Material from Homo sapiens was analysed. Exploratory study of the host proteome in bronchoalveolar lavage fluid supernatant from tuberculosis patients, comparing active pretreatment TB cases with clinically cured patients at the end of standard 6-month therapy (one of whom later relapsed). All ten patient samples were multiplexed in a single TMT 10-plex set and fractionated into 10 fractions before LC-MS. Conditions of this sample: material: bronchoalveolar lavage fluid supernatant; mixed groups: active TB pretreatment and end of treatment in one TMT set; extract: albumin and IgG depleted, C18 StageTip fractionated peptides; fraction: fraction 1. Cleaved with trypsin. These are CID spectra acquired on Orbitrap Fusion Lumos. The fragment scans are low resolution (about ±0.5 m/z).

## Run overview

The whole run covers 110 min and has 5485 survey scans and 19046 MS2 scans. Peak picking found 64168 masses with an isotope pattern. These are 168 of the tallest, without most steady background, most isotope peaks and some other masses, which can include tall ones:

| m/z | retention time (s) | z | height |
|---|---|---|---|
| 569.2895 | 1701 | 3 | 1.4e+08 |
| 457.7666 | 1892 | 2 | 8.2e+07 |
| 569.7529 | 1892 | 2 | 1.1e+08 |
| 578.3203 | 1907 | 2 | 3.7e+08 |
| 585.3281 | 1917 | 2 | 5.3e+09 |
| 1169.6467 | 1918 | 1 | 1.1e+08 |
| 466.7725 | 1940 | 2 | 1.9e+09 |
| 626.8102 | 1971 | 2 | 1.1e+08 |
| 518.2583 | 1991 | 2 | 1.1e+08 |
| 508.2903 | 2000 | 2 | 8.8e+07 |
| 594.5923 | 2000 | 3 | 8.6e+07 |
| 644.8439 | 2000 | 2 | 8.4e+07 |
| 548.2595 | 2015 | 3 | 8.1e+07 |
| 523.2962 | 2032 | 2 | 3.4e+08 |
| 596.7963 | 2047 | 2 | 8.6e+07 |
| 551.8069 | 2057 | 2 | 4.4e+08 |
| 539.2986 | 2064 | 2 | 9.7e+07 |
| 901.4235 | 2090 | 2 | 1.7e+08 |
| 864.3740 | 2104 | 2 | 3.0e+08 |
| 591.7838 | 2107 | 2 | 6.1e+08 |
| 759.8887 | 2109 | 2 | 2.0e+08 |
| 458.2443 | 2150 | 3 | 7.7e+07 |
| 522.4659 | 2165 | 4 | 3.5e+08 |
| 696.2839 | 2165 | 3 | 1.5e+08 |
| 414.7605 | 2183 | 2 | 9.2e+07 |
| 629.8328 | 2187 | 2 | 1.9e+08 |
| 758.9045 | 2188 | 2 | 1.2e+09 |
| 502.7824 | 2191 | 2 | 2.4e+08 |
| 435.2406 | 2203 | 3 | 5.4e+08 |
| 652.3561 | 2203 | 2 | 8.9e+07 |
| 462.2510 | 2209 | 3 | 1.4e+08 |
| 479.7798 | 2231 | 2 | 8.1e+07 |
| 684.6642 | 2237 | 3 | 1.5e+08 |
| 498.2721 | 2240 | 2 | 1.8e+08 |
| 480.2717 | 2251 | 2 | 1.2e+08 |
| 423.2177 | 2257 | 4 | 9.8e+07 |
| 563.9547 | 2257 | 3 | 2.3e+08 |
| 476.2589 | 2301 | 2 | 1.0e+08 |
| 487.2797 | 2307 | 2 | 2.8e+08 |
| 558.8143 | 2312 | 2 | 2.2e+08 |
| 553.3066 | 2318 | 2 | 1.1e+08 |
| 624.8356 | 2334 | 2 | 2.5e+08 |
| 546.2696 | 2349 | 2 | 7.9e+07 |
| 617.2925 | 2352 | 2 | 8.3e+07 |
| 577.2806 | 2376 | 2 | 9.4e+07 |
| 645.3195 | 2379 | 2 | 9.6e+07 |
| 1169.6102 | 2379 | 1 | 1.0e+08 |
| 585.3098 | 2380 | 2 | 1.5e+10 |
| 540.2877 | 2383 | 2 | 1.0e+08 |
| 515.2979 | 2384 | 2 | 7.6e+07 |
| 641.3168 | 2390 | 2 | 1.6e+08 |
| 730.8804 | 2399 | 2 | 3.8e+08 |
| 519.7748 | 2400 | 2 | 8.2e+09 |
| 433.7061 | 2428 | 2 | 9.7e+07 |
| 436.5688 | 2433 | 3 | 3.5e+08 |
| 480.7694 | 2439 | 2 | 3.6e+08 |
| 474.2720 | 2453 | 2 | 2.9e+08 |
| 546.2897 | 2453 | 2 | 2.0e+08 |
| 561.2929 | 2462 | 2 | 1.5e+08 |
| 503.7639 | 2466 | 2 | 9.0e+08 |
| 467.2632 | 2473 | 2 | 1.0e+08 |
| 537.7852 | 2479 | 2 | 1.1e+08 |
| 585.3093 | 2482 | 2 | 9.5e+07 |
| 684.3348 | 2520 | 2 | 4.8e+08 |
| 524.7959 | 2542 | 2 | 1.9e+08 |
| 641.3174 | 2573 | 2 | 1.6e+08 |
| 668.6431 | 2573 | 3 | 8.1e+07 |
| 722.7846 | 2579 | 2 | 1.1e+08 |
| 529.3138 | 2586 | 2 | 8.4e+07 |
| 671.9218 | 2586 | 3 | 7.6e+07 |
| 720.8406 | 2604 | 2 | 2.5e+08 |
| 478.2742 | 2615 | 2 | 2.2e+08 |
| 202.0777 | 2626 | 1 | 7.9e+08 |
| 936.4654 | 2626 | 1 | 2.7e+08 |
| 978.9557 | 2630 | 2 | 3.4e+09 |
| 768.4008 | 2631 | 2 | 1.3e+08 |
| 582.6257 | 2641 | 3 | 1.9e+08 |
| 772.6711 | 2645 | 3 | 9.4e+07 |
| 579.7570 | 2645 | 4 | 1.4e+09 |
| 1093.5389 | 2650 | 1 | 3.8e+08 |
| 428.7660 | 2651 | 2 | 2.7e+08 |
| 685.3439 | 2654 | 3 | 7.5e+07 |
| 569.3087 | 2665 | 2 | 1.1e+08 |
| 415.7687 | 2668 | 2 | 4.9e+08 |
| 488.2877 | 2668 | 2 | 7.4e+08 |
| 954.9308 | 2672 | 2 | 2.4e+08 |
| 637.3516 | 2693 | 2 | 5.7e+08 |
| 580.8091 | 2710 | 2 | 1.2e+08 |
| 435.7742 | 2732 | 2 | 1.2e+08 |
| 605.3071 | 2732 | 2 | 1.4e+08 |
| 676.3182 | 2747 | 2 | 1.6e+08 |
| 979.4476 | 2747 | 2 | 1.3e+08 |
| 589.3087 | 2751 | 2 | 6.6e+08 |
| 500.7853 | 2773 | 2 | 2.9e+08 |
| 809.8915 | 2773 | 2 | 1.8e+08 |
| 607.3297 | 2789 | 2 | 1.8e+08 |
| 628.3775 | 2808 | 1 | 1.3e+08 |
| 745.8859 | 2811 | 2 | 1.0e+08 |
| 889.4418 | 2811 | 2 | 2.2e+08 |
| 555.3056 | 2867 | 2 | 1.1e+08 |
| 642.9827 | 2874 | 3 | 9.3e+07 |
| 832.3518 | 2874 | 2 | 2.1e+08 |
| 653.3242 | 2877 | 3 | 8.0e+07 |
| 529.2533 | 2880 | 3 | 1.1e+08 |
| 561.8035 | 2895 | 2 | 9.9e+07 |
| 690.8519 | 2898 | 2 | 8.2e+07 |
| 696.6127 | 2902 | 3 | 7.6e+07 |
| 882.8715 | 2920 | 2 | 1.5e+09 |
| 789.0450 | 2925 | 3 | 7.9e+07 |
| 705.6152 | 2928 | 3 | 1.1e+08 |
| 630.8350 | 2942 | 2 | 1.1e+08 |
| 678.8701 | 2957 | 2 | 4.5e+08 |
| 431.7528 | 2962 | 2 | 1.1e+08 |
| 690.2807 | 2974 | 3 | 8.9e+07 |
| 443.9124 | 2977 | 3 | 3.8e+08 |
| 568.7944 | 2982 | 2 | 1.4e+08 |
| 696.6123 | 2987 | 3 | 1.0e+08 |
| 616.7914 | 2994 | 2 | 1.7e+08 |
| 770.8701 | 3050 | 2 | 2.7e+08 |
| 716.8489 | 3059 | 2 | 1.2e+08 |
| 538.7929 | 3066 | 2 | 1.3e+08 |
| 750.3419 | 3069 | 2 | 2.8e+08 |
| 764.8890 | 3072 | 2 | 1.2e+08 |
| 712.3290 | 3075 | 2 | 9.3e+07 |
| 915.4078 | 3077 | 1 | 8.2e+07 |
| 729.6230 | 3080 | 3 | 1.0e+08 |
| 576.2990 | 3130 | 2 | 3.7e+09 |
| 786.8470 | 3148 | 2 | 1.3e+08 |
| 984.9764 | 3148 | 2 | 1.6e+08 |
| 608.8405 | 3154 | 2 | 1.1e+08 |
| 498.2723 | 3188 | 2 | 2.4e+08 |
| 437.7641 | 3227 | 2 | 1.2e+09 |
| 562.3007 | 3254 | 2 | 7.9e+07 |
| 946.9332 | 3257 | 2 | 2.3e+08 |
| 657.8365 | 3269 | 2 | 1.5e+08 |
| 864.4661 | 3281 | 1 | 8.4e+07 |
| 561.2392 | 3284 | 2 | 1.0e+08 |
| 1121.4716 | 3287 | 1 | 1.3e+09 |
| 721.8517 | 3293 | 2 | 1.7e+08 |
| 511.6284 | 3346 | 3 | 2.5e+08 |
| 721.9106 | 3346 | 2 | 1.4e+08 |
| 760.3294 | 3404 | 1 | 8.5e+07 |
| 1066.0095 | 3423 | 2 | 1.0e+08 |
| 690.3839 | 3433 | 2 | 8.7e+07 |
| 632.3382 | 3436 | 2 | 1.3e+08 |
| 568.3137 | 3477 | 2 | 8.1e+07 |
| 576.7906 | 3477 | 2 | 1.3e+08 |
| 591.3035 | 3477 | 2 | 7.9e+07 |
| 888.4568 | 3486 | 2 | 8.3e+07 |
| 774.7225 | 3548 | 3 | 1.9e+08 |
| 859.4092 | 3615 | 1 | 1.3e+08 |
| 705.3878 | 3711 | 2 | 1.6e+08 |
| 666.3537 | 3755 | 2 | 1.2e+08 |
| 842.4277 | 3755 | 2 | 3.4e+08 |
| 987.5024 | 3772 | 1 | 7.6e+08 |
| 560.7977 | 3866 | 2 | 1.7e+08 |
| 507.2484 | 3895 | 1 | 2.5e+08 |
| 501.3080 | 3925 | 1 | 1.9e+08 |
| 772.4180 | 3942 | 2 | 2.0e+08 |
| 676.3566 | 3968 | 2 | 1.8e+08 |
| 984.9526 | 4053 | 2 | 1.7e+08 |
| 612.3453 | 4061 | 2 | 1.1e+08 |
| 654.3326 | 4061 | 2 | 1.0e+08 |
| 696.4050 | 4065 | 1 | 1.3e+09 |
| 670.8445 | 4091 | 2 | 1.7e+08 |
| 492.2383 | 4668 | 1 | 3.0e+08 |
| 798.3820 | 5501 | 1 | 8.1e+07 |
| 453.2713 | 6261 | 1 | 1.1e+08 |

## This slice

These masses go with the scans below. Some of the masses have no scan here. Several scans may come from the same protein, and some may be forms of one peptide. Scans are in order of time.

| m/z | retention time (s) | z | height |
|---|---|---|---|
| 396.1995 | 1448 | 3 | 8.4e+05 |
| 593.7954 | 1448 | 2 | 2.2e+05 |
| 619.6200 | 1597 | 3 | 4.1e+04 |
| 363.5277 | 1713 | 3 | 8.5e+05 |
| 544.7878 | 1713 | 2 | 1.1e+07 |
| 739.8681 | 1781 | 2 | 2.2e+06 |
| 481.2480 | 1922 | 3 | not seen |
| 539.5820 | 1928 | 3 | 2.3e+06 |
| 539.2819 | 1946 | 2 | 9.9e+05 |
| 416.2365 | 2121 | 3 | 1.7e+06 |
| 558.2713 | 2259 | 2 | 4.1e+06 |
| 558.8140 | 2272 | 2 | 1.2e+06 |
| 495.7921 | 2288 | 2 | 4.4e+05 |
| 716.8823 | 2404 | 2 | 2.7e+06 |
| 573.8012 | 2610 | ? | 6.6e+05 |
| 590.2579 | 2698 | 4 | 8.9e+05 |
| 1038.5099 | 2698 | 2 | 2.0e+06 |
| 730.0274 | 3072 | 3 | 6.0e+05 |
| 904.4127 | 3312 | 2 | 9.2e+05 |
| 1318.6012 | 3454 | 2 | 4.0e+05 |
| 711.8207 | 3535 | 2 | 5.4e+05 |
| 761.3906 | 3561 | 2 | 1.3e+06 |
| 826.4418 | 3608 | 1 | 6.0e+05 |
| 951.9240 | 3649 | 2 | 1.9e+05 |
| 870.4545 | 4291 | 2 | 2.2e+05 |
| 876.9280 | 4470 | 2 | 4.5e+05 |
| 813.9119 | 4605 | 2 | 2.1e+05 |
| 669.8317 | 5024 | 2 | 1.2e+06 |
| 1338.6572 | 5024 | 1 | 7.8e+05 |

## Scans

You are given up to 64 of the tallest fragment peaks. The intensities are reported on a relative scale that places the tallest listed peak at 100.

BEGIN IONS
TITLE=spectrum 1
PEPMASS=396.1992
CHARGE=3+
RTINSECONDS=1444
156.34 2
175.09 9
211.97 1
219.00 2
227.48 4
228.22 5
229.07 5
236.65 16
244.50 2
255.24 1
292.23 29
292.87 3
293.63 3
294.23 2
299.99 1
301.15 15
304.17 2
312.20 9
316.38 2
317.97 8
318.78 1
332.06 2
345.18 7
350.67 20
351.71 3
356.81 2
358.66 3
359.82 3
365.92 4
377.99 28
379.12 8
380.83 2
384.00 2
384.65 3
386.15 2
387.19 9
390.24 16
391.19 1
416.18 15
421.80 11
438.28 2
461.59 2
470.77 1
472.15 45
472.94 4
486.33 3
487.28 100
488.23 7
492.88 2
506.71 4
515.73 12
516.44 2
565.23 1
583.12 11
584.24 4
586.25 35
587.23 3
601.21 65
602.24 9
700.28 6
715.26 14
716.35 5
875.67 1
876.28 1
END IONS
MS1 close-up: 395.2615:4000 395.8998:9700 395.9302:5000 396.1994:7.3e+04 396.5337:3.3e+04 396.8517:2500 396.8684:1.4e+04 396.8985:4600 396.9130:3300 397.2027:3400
Interpreted peaks: 175.09 is y1, 236.65 is y3^2, 292.23 is y4-H2O^2, 301.15 is y4^2, 312.20 is y2, 345.18 is b1, 350.67 is y5^2, 390.24 is precursor-H2O^3, 416.18 is b2, 421.80 is y7^2, 472.15 is y3, 487.28 is b3, 488.23 is b3 isotope, 506.71 is b7^2, 586.25 is b4, 587.23 is b4 isotope, 601.21 is y4, 602.24 is y4 isotope, 700.28 is y5, 715.26 is b5, 716.35 is b5 isotope
Peptide call: (tmt)-DAAVEC(cam)HR [almost certain]
Protein: Hemopexin (HPX, P02790)

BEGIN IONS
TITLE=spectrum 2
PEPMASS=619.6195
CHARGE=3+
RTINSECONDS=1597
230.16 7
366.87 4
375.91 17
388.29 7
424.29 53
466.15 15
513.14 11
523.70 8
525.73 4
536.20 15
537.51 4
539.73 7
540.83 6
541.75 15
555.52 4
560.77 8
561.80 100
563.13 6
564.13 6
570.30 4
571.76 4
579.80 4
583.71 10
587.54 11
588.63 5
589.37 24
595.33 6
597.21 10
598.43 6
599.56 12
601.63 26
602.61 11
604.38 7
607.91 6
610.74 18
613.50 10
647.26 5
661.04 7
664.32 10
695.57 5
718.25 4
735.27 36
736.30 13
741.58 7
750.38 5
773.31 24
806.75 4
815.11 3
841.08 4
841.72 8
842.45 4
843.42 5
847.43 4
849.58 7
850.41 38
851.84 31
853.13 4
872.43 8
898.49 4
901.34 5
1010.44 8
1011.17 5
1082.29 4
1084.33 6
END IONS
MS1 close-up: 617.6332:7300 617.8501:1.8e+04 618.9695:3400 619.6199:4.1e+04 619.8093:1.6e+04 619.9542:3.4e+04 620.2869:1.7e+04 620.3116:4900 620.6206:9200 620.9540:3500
Interpreted peaks: 424.29 is b5^2, 536.20 is y2, 561.80 is b7^2, 563.13 is y7^2, 597.21 is b8^2, 613.50 is precursor-H2O^3, 647.26 is y3-NH3, 664.32 is y3, 718.25 is y4-NH3, 735.27 is y4, 736.30 is y4 isotope, 847.43 is b5, 850.41 is y5, 1010.44 is y6
Peptide call: (tmt)-GREC(cam)DC(cam)DAQC(cam)K(tmt) [almost certain]
Protein: Proteoglycan 4 (PRG4, Q92954)

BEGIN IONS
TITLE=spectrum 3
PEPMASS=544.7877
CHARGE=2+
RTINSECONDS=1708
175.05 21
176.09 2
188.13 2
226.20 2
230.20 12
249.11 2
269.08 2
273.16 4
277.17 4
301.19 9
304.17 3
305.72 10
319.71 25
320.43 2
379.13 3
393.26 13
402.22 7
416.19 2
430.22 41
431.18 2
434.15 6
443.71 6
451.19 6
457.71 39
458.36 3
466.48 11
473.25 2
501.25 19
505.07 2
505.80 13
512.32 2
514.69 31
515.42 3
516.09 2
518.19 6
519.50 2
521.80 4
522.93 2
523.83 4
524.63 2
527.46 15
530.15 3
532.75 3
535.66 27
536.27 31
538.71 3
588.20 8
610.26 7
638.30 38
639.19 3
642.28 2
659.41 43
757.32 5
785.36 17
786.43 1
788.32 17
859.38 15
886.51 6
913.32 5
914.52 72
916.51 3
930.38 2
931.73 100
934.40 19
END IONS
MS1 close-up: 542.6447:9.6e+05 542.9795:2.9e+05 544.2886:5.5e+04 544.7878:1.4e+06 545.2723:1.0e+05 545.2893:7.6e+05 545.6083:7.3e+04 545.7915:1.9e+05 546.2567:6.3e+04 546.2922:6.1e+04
Interpreted peaks: 175.05 is y1, 273.16 is a1, 301.19 is b1, 304.17 is y2, 319.71 is b4^2, 393.26 is b5^2, 402.22 is a2, 430.22 is b2, 431.18 is b2 isotope, 434.15 is y3-NH3, 451.19 is y3, 457.71 is b6^2, 473.25 is a3, 501.25 is b3, 535.66 is precursor-H2O^2, 588.20 is y4, 638.30 is b4, 639.19 is b4 isotope, 642.28 is y5-NH3, 659.41 is y5, 785.36 is b5, 786.43 is b5 isotope, 788.32 is y6, 886.51 is a6, 914.52 is b6
Peptide call: (tmt)-AEAHFER [almost certain]
Protein: Protein LEG1 homolog (LEG1, Q6P5S2)

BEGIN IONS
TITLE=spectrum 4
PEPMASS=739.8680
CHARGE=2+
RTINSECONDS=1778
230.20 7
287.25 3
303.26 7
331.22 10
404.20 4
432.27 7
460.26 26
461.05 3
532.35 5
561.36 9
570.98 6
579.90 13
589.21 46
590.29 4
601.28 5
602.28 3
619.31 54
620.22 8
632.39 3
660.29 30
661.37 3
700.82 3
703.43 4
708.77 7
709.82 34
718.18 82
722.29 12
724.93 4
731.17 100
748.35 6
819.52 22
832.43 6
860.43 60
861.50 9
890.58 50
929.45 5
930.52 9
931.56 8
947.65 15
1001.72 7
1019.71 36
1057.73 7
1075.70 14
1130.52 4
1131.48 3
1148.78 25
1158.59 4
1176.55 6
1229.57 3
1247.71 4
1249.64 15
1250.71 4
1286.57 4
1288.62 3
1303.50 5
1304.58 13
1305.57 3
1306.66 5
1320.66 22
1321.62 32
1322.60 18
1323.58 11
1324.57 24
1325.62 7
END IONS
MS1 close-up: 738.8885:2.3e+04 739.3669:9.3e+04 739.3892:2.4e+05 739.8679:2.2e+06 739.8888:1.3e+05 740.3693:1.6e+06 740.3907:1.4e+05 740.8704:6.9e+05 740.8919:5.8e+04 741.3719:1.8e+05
Interpreted peaks: 331.22 is b1, 404.20 is y4, 432.27 is a2, 460.26 is b2, 532.35 is y5, 561.36 is a3, 589.21 is b3, 590.29 is b3 isotope, 601.28 is y6-H2O, 619.31 is y6, 620.22 is y6 isotope, 632.39 is a4, 660.29 is b4, 661.37 is b4 isotope, 703.43 is a5, 731.17 is precursor-H2O^2, 748.35 is y7, 819.52 is y8, 832.43 is a6, 860.43 is b6, 861.50 is b6 isotope, 890.58 is y9, 929.45 is b7-H2O, 947.65 is b7, 1019.71 is y10, 1075.70 is b8, 1130.52 is y11-H2O, 1158.59 is b9-H2O, 1176.55 is b9, 1229.57 is b10-H2O, 1247.71 is b10, 1286.57 is b11-H2O, 1304.58 is b11, 1305.57 is b11 isotope
Peptide call: (tmt)-TEEAAESQTAGR [almost certain]
Protein: Apolipoprotein B receptor (APOBR, Q0VD83)

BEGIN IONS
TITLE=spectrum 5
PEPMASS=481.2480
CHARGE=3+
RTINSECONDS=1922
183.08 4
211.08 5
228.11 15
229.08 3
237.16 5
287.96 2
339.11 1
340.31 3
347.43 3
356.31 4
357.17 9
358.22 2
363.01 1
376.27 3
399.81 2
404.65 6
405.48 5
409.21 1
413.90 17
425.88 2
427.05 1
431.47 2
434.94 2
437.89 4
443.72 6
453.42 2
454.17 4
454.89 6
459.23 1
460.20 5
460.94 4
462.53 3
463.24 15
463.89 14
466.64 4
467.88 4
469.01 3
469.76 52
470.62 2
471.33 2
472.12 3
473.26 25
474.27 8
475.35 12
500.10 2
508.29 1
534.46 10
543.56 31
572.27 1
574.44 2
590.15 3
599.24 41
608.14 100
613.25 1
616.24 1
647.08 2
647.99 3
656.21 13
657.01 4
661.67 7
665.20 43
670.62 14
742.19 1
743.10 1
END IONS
Interpreted peaks: 211.08 is b2-NH3, 228.11 is b2, 357.17 is b3, 376.27 is y1, 413.90 is y5^2, 463.24 is y6^2, 473.26 is y2, 474.27 is y2 isotope, 475.35 is precursor-H2O^3, 543.56 is y7^2, 608.14 is y8^2, 656.21 is y9-H2O^2 or y9-NH3^2, 665.20 is y9^2
Peptide call: LNEC(cam)VDHTPK(tmt) [almost certain]
Protein: Glutathione S-transferase omega-1 (GSTO1, P78417)

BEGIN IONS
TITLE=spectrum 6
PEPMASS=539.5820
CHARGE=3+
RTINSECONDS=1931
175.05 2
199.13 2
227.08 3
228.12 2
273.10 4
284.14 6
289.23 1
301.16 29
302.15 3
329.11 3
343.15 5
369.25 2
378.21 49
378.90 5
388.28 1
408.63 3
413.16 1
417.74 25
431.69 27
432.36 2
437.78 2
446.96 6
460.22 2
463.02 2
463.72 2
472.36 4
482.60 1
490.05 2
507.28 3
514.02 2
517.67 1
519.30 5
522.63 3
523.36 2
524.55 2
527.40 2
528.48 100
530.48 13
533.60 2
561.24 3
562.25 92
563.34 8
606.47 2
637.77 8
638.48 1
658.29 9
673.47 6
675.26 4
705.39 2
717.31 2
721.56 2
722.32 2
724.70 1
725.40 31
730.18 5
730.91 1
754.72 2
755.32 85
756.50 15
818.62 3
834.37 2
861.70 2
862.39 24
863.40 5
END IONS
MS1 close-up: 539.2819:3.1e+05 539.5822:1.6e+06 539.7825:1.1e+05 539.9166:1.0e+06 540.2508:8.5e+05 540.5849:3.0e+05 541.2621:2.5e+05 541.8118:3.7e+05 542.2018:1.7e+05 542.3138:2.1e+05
Interpreted peaks: 343.15 is y3, 378.21 is y7^2, 431.69 is b5^2, 446.96 is y8^2, 472.36 is y4, 528.48 is y9^2, 562.25 is b3, 563.34 is b3 isotope, 637.77 is b9^2, 658.29 is y6, 673.47 is b10^2, 725.40 is b4, 755.32 is y7, 756.50 is y7 isotope, 862.39 is b5, 863.40 is b5 isotope
Peptide call: (tmt)-C(cam)GDYHPEGEAPR [almost certain]
Protein: Apolipoprotein B receptor (APOBR, Q0VD83)

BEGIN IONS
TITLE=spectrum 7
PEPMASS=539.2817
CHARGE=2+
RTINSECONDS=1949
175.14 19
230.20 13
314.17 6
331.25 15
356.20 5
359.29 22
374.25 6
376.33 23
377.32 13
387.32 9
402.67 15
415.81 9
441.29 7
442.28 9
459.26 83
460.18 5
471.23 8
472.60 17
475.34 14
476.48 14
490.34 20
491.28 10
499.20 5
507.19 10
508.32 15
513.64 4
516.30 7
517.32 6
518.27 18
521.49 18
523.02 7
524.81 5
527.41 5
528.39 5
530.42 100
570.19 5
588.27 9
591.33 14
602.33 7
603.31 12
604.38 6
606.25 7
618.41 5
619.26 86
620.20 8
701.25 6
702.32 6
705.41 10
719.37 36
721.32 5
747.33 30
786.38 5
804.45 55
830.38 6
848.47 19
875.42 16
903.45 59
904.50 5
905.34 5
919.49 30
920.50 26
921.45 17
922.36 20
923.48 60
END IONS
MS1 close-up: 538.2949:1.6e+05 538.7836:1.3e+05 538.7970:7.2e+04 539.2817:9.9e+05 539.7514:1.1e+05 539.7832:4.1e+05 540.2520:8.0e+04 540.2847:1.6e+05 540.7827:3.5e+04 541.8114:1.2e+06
Interpreted peaks: 175.14 is y1, 230.20 is y4^2, 314.17 is y3-NH3, 331.25 is y3 or a1, 359.29 is b1, 441.29 is y4-H2O, 442.28 is y4-NH3, 459.26 is y4, 460.18 is y4 isotope, 490.34 is b2, 530.42 is precursor-H2O^2, 588.27 is y5, 591.33 is a3, 602.33 is b3-NH3, 619.26 is b3, 620.20 is b3 isotope, 702.32 is y6-NH3, 719.37 is y6, 747.33 is b4, 786.38 is b5-H2O, 804.45 is b5, 903.45 is b6, 904.50 is b6 isotope
Peptide call: (tmt)-EMEQGVR [almost certain]
Protein: Apolipoprotein B receptor (APOBR, Q0VD83)

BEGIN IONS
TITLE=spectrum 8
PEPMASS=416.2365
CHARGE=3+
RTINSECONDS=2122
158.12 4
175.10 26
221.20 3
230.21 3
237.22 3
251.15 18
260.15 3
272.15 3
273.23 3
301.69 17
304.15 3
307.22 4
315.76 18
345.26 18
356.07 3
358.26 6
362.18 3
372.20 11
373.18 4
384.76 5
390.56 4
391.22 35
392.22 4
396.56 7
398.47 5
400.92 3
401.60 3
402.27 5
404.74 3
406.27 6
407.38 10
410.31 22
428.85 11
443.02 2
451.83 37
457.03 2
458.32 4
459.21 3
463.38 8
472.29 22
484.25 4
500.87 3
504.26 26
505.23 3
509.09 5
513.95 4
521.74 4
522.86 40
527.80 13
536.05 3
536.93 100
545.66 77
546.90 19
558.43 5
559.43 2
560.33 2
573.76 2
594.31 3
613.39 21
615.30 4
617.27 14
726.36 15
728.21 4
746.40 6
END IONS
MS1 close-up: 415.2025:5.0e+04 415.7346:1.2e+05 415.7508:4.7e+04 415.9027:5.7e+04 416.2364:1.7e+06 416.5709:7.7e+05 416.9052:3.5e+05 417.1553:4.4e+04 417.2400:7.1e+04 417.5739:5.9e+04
Interpreted peaks: 158.12 is y1-NH3, 175.10 is y1, 251.15 is b2^2, 301.69 is y7^3, 304.15 is y2, 315.76 is b3^2, 345.26 is b1, 372.20 is b4^2, 391.22 is y3, 392.22 is y3 isotope, 410.31 is precursor-H2O^3, 428.85 is b5^2, 451.83 is y7^2, 472.29 is b6^2, 484.25 is b2-NH3, 504.26 is y4, 505.23 is y4 isotope, 527.80 is b7-H2O^2, 536.93 is b7^2, 613.39 is b3-NH3, 617.27 is y5, 726.36 is b4-NH3, 746.40 is y6
Peptide call: (tmt)-DRELISER [almost certain]
Protein: Hemopexin (HPX, P02790)

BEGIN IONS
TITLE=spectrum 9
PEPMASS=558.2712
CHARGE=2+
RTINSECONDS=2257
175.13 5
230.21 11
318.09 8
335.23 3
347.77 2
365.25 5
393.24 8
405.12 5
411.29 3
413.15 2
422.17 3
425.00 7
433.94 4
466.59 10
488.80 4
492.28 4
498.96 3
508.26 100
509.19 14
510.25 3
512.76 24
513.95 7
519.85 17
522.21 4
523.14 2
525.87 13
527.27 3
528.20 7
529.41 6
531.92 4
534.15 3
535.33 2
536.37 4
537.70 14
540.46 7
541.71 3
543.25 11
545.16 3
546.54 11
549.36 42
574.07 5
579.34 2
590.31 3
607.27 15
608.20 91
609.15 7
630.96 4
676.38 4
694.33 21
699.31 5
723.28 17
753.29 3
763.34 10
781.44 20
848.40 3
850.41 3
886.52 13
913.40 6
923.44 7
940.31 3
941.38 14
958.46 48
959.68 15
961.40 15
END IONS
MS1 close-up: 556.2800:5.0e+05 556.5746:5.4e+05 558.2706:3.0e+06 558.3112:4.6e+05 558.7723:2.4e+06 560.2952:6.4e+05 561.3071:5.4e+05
Interpreted peaks: 175.13 is y1, 318.09 is y2-NH3, 335.23 is y2, 365.25 is a1, 393.24 is b1, 405.12 is y3-NH3, 422.17 is y3, 508.26 is b2, 509.19 is y4, 510.25 is y4 isotope, 549.36 is precursor-H2O^2, 579.34 is a3, 607.27 is b3, 608.20 is y5, 609.15 is y5 isotope, 676.38 is b4-H2O, 694.33 is b4, 723.28 is y6, 763.34 is b5-H2O, 781.44 is b5, 913.40 is a6, 923.44 is b6-H2O, 941.38 is b6
Peptide call: (tmt)-YDVSSC(cam)R [almost certain]
Protein: Protein LEG1 homolog (LEG1, Q6P5S2)

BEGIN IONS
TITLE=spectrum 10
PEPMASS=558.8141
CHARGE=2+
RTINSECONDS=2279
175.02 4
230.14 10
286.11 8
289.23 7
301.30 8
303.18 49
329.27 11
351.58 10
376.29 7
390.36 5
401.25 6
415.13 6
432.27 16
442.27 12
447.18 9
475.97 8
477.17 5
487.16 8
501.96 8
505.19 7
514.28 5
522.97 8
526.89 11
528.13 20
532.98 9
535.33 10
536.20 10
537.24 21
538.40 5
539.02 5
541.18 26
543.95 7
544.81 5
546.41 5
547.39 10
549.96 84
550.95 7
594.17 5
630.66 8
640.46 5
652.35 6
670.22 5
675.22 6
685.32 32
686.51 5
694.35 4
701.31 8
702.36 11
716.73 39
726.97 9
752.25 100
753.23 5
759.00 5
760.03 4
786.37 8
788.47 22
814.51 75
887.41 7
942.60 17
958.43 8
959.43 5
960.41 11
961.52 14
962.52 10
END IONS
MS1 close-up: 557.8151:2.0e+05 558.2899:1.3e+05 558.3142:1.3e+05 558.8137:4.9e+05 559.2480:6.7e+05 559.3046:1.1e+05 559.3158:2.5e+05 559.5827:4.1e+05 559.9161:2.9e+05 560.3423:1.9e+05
Interpreted peaks: 175.02 is y1, 286.11 is y2-NH3, 301.30 is a1, 303.18 is y2, 329.27 is b1, 432.27 is y3, 442.27 is b2, 549.96 is precursor-H2O^2, 685.32 is b4, 686.51 is b4 isotope, 788.47 is y6, 814.51 is b5, 942.60 is b6
Peptide call: (tmt)-VLNEEQR [highly likely]
Protein: Catalase (CAT, P04040)

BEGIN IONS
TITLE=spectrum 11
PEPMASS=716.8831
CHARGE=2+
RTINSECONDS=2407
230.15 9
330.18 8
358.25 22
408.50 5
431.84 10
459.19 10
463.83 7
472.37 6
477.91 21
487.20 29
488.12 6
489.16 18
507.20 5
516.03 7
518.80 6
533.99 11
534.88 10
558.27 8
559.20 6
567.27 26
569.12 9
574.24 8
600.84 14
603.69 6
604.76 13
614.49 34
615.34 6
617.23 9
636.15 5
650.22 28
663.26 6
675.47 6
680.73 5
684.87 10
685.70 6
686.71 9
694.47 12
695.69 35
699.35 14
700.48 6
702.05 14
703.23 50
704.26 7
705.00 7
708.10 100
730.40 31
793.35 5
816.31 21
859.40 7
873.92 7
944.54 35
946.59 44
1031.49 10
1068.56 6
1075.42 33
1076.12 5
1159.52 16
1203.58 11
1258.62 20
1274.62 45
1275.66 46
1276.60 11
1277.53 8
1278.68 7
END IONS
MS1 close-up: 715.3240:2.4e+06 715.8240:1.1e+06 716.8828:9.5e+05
Interpreted peaks: 330.18 is a1, 358.25 is b1, 459.19 is a2, 487.20 is b2, 488.12 is b2 isotope, 489.16 is y4, 574.24 is b3, 617.23 is y5, 675.47 is a4, 703.23 is b4, 704.26 is b4 isotope, 708.10 is precursor-H2O^2, 730.40 is y6, 816.31 is b5, 859.40 is y7, 944.54 is b6, 946.59 is y8, 1031.49 is b7, 1075.42 is y9, 1159.52 is b8, 1258.62 is b9
Peptide call: (tmt)-QQ(deam)SELQSQVR [almost certain]
Protein: LIM and SH3 domain protein 1 (LASP1, Q14847)

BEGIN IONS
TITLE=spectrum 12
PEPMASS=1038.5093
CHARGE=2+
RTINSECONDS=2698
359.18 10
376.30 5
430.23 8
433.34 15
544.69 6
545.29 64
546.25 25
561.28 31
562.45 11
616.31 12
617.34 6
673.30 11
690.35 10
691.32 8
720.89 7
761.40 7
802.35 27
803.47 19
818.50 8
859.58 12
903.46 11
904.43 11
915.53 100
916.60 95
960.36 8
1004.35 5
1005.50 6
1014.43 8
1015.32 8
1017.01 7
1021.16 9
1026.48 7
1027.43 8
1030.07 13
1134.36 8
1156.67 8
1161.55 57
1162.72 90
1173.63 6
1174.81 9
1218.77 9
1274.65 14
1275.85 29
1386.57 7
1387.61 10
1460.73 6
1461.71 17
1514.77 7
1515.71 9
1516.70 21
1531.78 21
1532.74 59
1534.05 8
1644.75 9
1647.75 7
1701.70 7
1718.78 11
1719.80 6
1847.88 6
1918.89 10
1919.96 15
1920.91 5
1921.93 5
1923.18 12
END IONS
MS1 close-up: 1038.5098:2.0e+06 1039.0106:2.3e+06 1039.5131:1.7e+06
Interpreted peaks: 359.18 is b1, 376.30 is y1, 430.23 is b2, 433.34 is y2, 545.29 is b3, 546.25 is b3 isotope, 561.28 is y4, 562.45 is y4 isotope, 616.31 is b4, 617.34 is b4 isotope, 673.30 is b5, 690.35 is y5, 761.40 is y6, 802.35 is b6, 818.50 is y7, 859.58 is y16^2, 903.46 is b7, 915.53 is y8, 1014.43 is b8-H2O, 1026.48 is y9-H2O, 1027.43 is y9-NH3, 1156.67 is y10-NH3, 1161.55 is b9, 1173.63 is y10, 1274.65 is y11, 1386.57 is b12, 1460.73 is y13, 1514.77 is y14-NH3, 1515.71 is b13, 1531.78 is y14
Peptide call: (tmt)-EADAGETEEPGAEGAGK(tmt) [almost certain]
Protein: Apolipoprotein B receptor (APOBR, Q0VD83)

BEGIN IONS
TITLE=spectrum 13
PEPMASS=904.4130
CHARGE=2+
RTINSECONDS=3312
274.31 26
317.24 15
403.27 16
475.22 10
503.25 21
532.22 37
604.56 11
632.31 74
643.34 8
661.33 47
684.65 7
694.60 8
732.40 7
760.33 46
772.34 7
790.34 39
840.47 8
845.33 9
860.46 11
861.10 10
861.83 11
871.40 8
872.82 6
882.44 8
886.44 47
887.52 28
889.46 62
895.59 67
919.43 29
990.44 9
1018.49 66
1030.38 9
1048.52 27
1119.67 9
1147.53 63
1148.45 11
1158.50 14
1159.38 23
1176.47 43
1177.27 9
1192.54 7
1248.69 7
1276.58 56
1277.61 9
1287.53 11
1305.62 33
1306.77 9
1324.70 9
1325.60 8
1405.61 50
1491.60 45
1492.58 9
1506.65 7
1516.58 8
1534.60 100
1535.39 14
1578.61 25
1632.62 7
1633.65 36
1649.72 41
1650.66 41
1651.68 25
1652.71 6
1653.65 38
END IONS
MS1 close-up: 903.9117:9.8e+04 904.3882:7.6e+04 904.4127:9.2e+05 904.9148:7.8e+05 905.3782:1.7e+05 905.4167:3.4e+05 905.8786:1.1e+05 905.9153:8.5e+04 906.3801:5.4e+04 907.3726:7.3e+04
Interpreted peaks: 274.31 is y2, 317.24 is b1, 403.27 is y3, 475.22 is a2, 503.25 is b2, 532.22 is y4, 632.31 is b3, 643.34 is y5-H2O, 661.33 is y5, 732.40 is a4, 760.33 is b4, 772.34 is y6-H2O, 790.34 is y6, 871.40 is b5-H2O, 889.46 is b5, 895.59 is precursor-H2O^2, 919.43 is y7, 990.44 is a6, 1018.49 is b6, 1030.38 is y8-H2O, 1048.52 is y8, 1147.53 is b7, 1148.45 is b7 isotope, 1158.50 is y9-H2O, 1176.47 is y9, 1248.69 is a8, 1276.58 is b8, 1277.61 is b8 isotope, 1287.53 is y10-H2O, 1305.62 is y10, 1306.77 is y10 isotope, 1405.61 is b9, 1491.60 is y11, 1492.58 is y11 isotope, 1506.65 is a10, 1516.58 is b10-H2O, 1534.60 is b10, 1633.65 is b11
Peptide call: (tmt)-SWEQEEEEEEVR [almost certain]
Protein: Apolipoprotein B receptor (APOBR, Q0VD83)

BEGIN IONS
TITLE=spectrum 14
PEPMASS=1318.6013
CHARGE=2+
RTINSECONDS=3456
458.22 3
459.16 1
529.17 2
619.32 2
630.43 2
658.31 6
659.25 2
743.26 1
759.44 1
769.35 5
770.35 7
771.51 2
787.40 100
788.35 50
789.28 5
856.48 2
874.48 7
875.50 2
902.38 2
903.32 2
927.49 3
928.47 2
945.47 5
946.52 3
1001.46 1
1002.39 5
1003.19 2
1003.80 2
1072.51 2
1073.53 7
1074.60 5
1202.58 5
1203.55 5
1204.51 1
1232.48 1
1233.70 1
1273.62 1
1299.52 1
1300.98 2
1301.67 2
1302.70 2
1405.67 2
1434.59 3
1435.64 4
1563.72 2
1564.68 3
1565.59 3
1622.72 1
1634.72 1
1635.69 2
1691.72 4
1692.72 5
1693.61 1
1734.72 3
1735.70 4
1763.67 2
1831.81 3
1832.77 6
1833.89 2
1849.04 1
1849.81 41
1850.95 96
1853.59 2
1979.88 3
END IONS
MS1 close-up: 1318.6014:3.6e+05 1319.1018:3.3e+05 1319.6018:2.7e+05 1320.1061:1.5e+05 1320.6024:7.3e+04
Interpreted peaks: 619.32 is y6, 658.31 is b4, 659.25 is b4 isotope, 787.40 is y8 or b5, 856.48 is b6-H2O, 874.48 is b6, 875.50 is b6 isotope, 902.38 is y9, 927.49 is b7-H2O, 928.47 is b7-H2O isotope, 945.47 is b7, 946.52 is b7 isotope, 1002.39 is b8, 1072.51 is y11, 1073.53 is b9, 1074.60 is b9 isotope, 1202.58 is b10, 1301.67 is y13-H2O, 1302.70 is y13-H2O isotope, 1434.59 is y14, 1564.68 is b13, 1565.59 is b13 isotope, 1691.72 is y17, 1692.72 is y17 isotope, 1734.72 is b15, 1849.81 is y19
Peptide call: (tmt)-VEAEESAGAEDSC(cam)GLDPAGSQTAR [almost certain]
Protein: Apolipoprotein B receptor (APOBR, Q0VD83)

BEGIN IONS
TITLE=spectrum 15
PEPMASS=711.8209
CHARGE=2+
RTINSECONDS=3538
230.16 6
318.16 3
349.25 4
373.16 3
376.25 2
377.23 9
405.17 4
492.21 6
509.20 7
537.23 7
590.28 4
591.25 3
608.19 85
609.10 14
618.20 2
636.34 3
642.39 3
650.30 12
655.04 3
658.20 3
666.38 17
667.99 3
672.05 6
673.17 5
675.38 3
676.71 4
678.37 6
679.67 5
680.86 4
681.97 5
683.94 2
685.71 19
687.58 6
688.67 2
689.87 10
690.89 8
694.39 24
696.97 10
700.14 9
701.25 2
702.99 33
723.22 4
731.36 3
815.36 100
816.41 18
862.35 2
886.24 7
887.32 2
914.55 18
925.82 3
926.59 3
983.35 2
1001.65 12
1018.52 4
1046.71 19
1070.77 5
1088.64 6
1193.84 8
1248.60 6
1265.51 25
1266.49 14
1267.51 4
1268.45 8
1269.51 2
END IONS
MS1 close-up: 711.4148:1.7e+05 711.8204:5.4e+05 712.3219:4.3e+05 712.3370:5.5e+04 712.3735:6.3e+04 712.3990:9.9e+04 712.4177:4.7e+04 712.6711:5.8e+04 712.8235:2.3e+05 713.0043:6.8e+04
Compared with scan 9, this peptide measures about 307.10 Da heavier. The peaks in common include that scan's y5 and y6. Moved by the same mass: that scan's b1 to 700.14 (b3 here), b2 to 815.36 (b4 here), b3 to 914.55 (b5 here), b4 to 1001.65 (b6 here), b5 to 1088.64 (b7 here).
Interpreted peaks: 318.16 is y2-NH3, 349.25 is a1, 377.23 is b1, 405.17 is y3-NH3, 492.21 is y4-NH3, 537.23 is b2, 590.28 is y5-H2O, 608.19 is y5, 609.10 is y5 isotope, 700.14 is b3, 701.25 is b3 isotope, 702.99 is precursor-H2O^2, 723.22 is y6, 815.36 is b4, 816.41 is b4 isotope, 914.55 is b5, 983.35 is b6-H2O, 1001.65 is b6, 1088.64 is b7, 1248.60 is b8
Peptide call: (tmt)-FC(cam)YDVSSC(cam)R [almost certain]
Protein: Protein LEG1 homolog (LEG1, Q6P5S2)

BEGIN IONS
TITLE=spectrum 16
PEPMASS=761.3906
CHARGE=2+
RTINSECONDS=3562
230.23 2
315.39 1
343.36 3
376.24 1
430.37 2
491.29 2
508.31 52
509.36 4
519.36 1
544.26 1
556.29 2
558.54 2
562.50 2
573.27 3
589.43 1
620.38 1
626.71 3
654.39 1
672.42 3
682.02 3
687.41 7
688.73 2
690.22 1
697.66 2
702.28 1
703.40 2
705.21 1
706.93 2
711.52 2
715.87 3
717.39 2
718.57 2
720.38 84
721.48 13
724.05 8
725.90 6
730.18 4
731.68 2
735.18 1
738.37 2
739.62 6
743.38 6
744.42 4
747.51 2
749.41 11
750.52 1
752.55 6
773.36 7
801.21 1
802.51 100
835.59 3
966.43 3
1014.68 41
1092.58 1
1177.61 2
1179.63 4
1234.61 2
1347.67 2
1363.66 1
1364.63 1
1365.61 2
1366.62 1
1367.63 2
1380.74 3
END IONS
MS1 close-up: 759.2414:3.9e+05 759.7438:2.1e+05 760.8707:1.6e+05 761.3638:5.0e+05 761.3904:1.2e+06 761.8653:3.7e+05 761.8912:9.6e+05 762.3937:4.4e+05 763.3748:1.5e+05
Interpreted peaks: 343.36 is b1, 491.29 is y4-NH3, 508.31 is y4, 509.36 is y4 isotope, 558.54 is b3, 687.41 is b4, 720.38 is y6, 721.48 is y6 isotope, 752.55 is precursor-H2O^2, 802.51 is b5, 835.59 is y7, 1014.68 is b7, 1179.63 is y10
Peptide call: (tmt)-LSQEDPDYGIR [almost certain]
Protein: Catalase (CAT, P04040)

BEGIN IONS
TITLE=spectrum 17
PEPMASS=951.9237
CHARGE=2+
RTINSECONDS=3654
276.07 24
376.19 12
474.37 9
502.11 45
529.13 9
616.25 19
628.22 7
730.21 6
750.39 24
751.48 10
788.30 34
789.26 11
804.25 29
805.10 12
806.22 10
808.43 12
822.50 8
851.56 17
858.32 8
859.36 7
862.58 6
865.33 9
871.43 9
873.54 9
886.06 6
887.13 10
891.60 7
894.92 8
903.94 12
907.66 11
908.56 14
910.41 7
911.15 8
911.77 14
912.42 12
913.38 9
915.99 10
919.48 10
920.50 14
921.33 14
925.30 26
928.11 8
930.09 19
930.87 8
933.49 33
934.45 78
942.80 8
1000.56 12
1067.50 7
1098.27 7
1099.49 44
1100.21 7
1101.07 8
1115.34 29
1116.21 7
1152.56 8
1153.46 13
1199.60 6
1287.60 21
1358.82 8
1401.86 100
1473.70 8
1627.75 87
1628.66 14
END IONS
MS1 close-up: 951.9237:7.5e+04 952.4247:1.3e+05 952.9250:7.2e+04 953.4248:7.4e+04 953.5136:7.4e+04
Interpreted peaks: 276.07 is y2, 502.11 is y4, 616.25 is y5, 628.22 is b4, 788.30 is b5, 789.26 is b5 isotope, 804.25 is y7, 805.10 is y7 isotope, 942.80 is precursor-H2O^2, 1000.56 is b7, 1098.27 is y10-NH3, 1099.49 is b8, 1115.34 is y10, 1116.21 is y10 isotope, 1287.60 is b10, 1473.70 is y13, 1627.75 is b13, 1628.66 is b13 isotope
Peptide call: (tmt)-EAPTC(cam)PDVSTNPEPC(cam) [almost certain]
Protein: Mucin-2 (MUC2, Q02817)

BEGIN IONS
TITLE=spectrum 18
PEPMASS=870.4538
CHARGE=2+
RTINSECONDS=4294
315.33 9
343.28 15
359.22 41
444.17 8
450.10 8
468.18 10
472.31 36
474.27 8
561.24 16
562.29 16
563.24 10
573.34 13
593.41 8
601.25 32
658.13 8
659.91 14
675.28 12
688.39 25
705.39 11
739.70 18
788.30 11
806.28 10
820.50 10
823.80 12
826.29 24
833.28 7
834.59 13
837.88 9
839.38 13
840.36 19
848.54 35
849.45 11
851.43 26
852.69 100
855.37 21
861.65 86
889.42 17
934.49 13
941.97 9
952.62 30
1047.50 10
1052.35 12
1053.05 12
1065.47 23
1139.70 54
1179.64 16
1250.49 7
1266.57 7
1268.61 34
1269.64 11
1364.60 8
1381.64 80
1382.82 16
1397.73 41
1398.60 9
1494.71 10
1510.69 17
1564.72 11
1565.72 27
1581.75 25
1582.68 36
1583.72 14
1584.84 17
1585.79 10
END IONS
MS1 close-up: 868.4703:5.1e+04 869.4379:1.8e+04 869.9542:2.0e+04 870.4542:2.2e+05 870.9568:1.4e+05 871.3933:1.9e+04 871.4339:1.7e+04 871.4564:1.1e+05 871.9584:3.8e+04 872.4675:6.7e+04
Interpreted peaks: 315.33 is a1, 343.28 is b1, 359.22 is y3, 444.17 is a2, 472.31 is b2, 474.27 is y4, 561.24 is y5, 573.34 is a3, 601.25 is b3, 658.13 is y6-NH3, 675.28 is y6, 688.39 is b4, 788.30 is y7, 833.28 is b5-H2O, 851.43 is b5, 861.65 is precursor-H2O^2, 889.42 is y8, 934.49 is b6-H2O, 952.62 is b6, 1047.50 is b7-H2O, 1052.35 is y9, 1065.47 is b7, 1139.70 is y10, 1179.64 is b8, 1250.49 is y11-H2O, 1266.57 is b9, 1268.61 is y11, 1269.64 is y11 isotope, 1364.60 is b10-NH3, 1381.64 is b10, 1382.82 is b10 isotope, 1397.73 is y12, 1398.60 is y12 isotope, 1494.71 is b11, 1565.72 is b12
Peptide call: (tmt)-LEESYTLNSDLAR [almost certain]
Protein: Leukocyte elastase inhibitor (SERPINB1, P30740)

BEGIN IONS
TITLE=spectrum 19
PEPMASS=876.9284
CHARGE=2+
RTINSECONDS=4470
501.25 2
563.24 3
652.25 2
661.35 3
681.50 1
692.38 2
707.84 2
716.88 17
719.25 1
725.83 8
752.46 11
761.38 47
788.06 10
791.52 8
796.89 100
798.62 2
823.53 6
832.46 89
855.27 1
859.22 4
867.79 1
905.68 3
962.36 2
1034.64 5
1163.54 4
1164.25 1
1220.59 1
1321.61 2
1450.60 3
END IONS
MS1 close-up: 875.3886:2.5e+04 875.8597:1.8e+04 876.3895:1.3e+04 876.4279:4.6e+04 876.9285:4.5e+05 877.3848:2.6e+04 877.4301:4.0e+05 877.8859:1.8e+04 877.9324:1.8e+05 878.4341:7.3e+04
Interpreted peaks: 563.24 is b3, 692.38 is b4, 791.52 is b5, 962.36 is y10, 1034.64 is b7, 1163.54 is b8, 1220.59 is b9, 1321.61 is b10, 1450.60 is b11
Peptide call: (tmt)-SFVEVNEEGTEAAAA [highly likely]
Protein: Leukocyte elastase inhibitor (SERPINB1, P30740) (or a close relative)

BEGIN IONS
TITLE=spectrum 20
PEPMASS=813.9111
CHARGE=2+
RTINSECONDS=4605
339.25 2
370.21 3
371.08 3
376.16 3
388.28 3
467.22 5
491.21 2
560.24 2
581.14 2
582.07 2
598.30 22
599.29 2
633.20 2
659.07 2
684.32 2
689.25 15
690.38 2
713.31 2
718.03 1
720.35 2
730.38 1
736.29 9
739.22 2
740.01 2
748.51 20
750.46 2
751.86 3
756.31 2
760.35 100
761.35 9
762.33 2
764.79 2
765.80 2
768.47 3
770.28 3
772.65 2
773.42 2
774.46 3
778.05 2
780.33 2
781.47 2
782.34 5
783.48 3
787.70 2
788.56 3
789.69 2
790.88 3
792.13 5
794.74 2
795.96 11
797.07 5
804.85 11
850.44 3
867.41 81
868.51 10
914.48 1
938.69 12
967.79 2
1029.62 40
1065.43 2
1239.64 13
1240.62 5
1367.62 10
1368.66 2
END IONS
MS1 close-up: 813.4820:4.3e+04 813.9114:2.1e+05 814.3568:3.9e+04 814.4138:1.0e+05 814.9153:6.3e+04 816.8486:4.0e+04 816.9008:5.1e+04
Interpreted peaks: 370.21 is y3-H2O, 371.08 is y3-NH3, 388.28 is y3, 598.30 is y5, 599.29 is y5 isotope, 689.25 is b4, 690.38 is b4 isotope, 760.35 is b5, 761.35 is b5 isotope, 770.28 is y7, 804.85 is precursor-H2O^2, 850.44 is y8-NH3, 867.41 is y8, 868.51 is y8 isotope, 938.69 is y9, 1029.62 is b8, 1239.64 is b10, 1240.62 is b10 isotope, 1367.62 is b11, 1368.66 is b11 isotope
Peptide call: (tmt)-SQDEAPGDPIQQL [almost certain]
Protein: Fermitin family homolog 3 (FERMT3, Q86UX7)

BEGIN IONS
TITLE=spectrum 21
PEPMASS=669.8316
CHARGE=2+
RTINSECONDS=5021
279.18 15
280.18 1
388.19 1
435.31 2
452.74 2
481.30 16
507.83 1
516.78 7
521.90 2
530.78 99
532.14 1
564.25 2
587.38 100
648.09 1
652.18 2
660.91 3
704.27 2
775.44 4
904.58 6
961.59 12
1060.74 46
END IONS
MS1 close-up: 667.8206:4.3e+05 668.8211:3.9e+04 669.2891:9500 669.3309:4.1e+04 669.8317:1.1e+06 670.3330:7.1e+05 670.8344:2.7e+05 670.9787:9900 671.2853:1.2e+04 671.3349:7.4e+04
Interpreted peaks: 279.18 is y2, 435.31 is y4, 564.25 is y5, 660.91 is precursor-H2O^2, 775.44 is b5, 904.58 is b6, 961.59 is b7, 1060.74 is b8
Peptide call: (tmt)-GEC(cam)QAEGVLF [almost certain]
Protein: Hemopexin (HPX, P02790)

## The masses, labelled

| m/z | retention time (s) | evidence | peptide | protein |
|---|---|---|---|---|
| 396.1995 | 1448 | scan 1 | (tmt)-DAAVEC(cam)HR | HPX |
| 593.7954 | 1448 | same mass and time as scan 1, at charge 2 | (tmt)-DAAVEC(cam)HR | HPX |
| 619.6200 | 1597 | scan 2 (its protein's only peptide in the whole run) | (tmt)-GREC(cam)DC(cam)DAQC(cam)K(tmt) | PRG4 (rests on one peptide) |
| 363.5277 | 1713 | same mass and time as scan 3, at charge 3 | (tmt)-AEAHFER | LEG1 |
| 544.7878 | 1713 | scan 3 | (tmt)-AEAHFER | LEG1 |
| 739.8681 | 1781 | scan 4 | (tmt)-TEEAAESQTAGR | APOBR |
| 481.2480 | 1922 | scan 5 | LNEC(cam)VDHTPK(tmt) | GSTO1 |
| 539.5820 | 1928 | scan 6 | (tmt)-C(cam)GDYHPEGEAPR | APOBR |
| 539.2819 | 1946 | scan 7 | (tmt)-EMEQGVR | APOBR |
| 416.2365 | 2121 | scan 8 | (tmt)-DRELISER | HPX |
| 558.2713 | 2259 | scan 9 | (tmt)-YDVSSC(cam)R | LEG1 |
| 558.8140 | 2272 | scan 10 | (tmt)-VLNEEQR | CAT |
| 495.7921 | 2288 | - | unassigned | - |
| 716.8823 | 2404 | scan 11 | (tmt)-QQ(deam)SELQSQVR | LASP1 |
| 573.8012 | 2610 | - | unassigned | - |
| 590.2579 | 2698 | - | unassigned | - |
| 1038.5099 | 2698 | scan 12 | (tmt)-EADAGETEEPGAEGAGK(tmt) | APOBR |
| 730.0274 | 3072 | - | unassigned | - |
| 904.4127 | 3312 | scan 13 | (tmt)-SWEQEEEEEEVR | APOBR |
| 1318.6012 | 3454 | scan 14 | (tmt)-VEAEESAGAEDSC(cam)GLDPAGSQTAR | APOBR |
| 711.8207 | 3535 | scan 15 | (tmt)-FC(cam)YDVSSC(cam)R | LEG1 |
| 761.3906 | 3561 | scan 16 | (tmt)-LSQEDPDYGIR | CAT |
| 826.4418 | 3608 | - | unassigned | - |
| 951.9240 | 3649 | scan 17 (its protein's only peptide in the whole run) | (tmt)-EAPTC(cam)PDVSTNPEPC(cam) | MUC2 (rests on one peptide) |
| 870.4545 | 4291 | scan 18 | (tmt)-LEESYTLNSDLAR | SERPINB1 |
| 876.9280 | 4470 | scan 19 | (tmt)-SFVEVNEEGTEAAAA | SERPINB1 (or a close relative) |
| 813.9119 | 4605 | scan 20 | (tmt)-SQDEAPGDPIQQL | FERMT3 |
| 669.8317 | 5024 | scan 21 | (tmt)-GEC(cam)QAEGVLF | HPX |
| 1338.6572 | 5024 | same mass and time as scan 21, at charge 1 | (tmt)-GEC(cam)QAEGVLF | HPX |

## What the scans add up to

- Scans 1, 8 and 21: 3 peptides of Hemopexin (HPX, P02790). These scans cover residues 82-89 and 144-161 of its 462 residues.
- Scans 3, 9 and 15: 3 peptides of Protein LEG1 homolog (LEG1, Q6P5S2). These scans cover residues 168-176 and 232-238 of its 330 residues.
- Scans 4, 6, 7, 12, 13 and 14: 6 peptides of Apolipoprotein B receptor (APOBR, Q0VD83). These scans cover residues 175-186, 223-246, 436-447, 841-864 and 904-915 of its 1097 residues.
- Scans 10 and 16: 2 peptides of Catalase (CAT, P04040). These scans cover residues 253-263 and 450-456 of its 527 residues.
- Scans 18 and 19: 2 peptides of Leukocyte elastase inhibitor (SERPINB1, P30740). These scans cover residues 278-290 and 322-336 of its 379 residues. 1 of the peptides could also come from a close relative.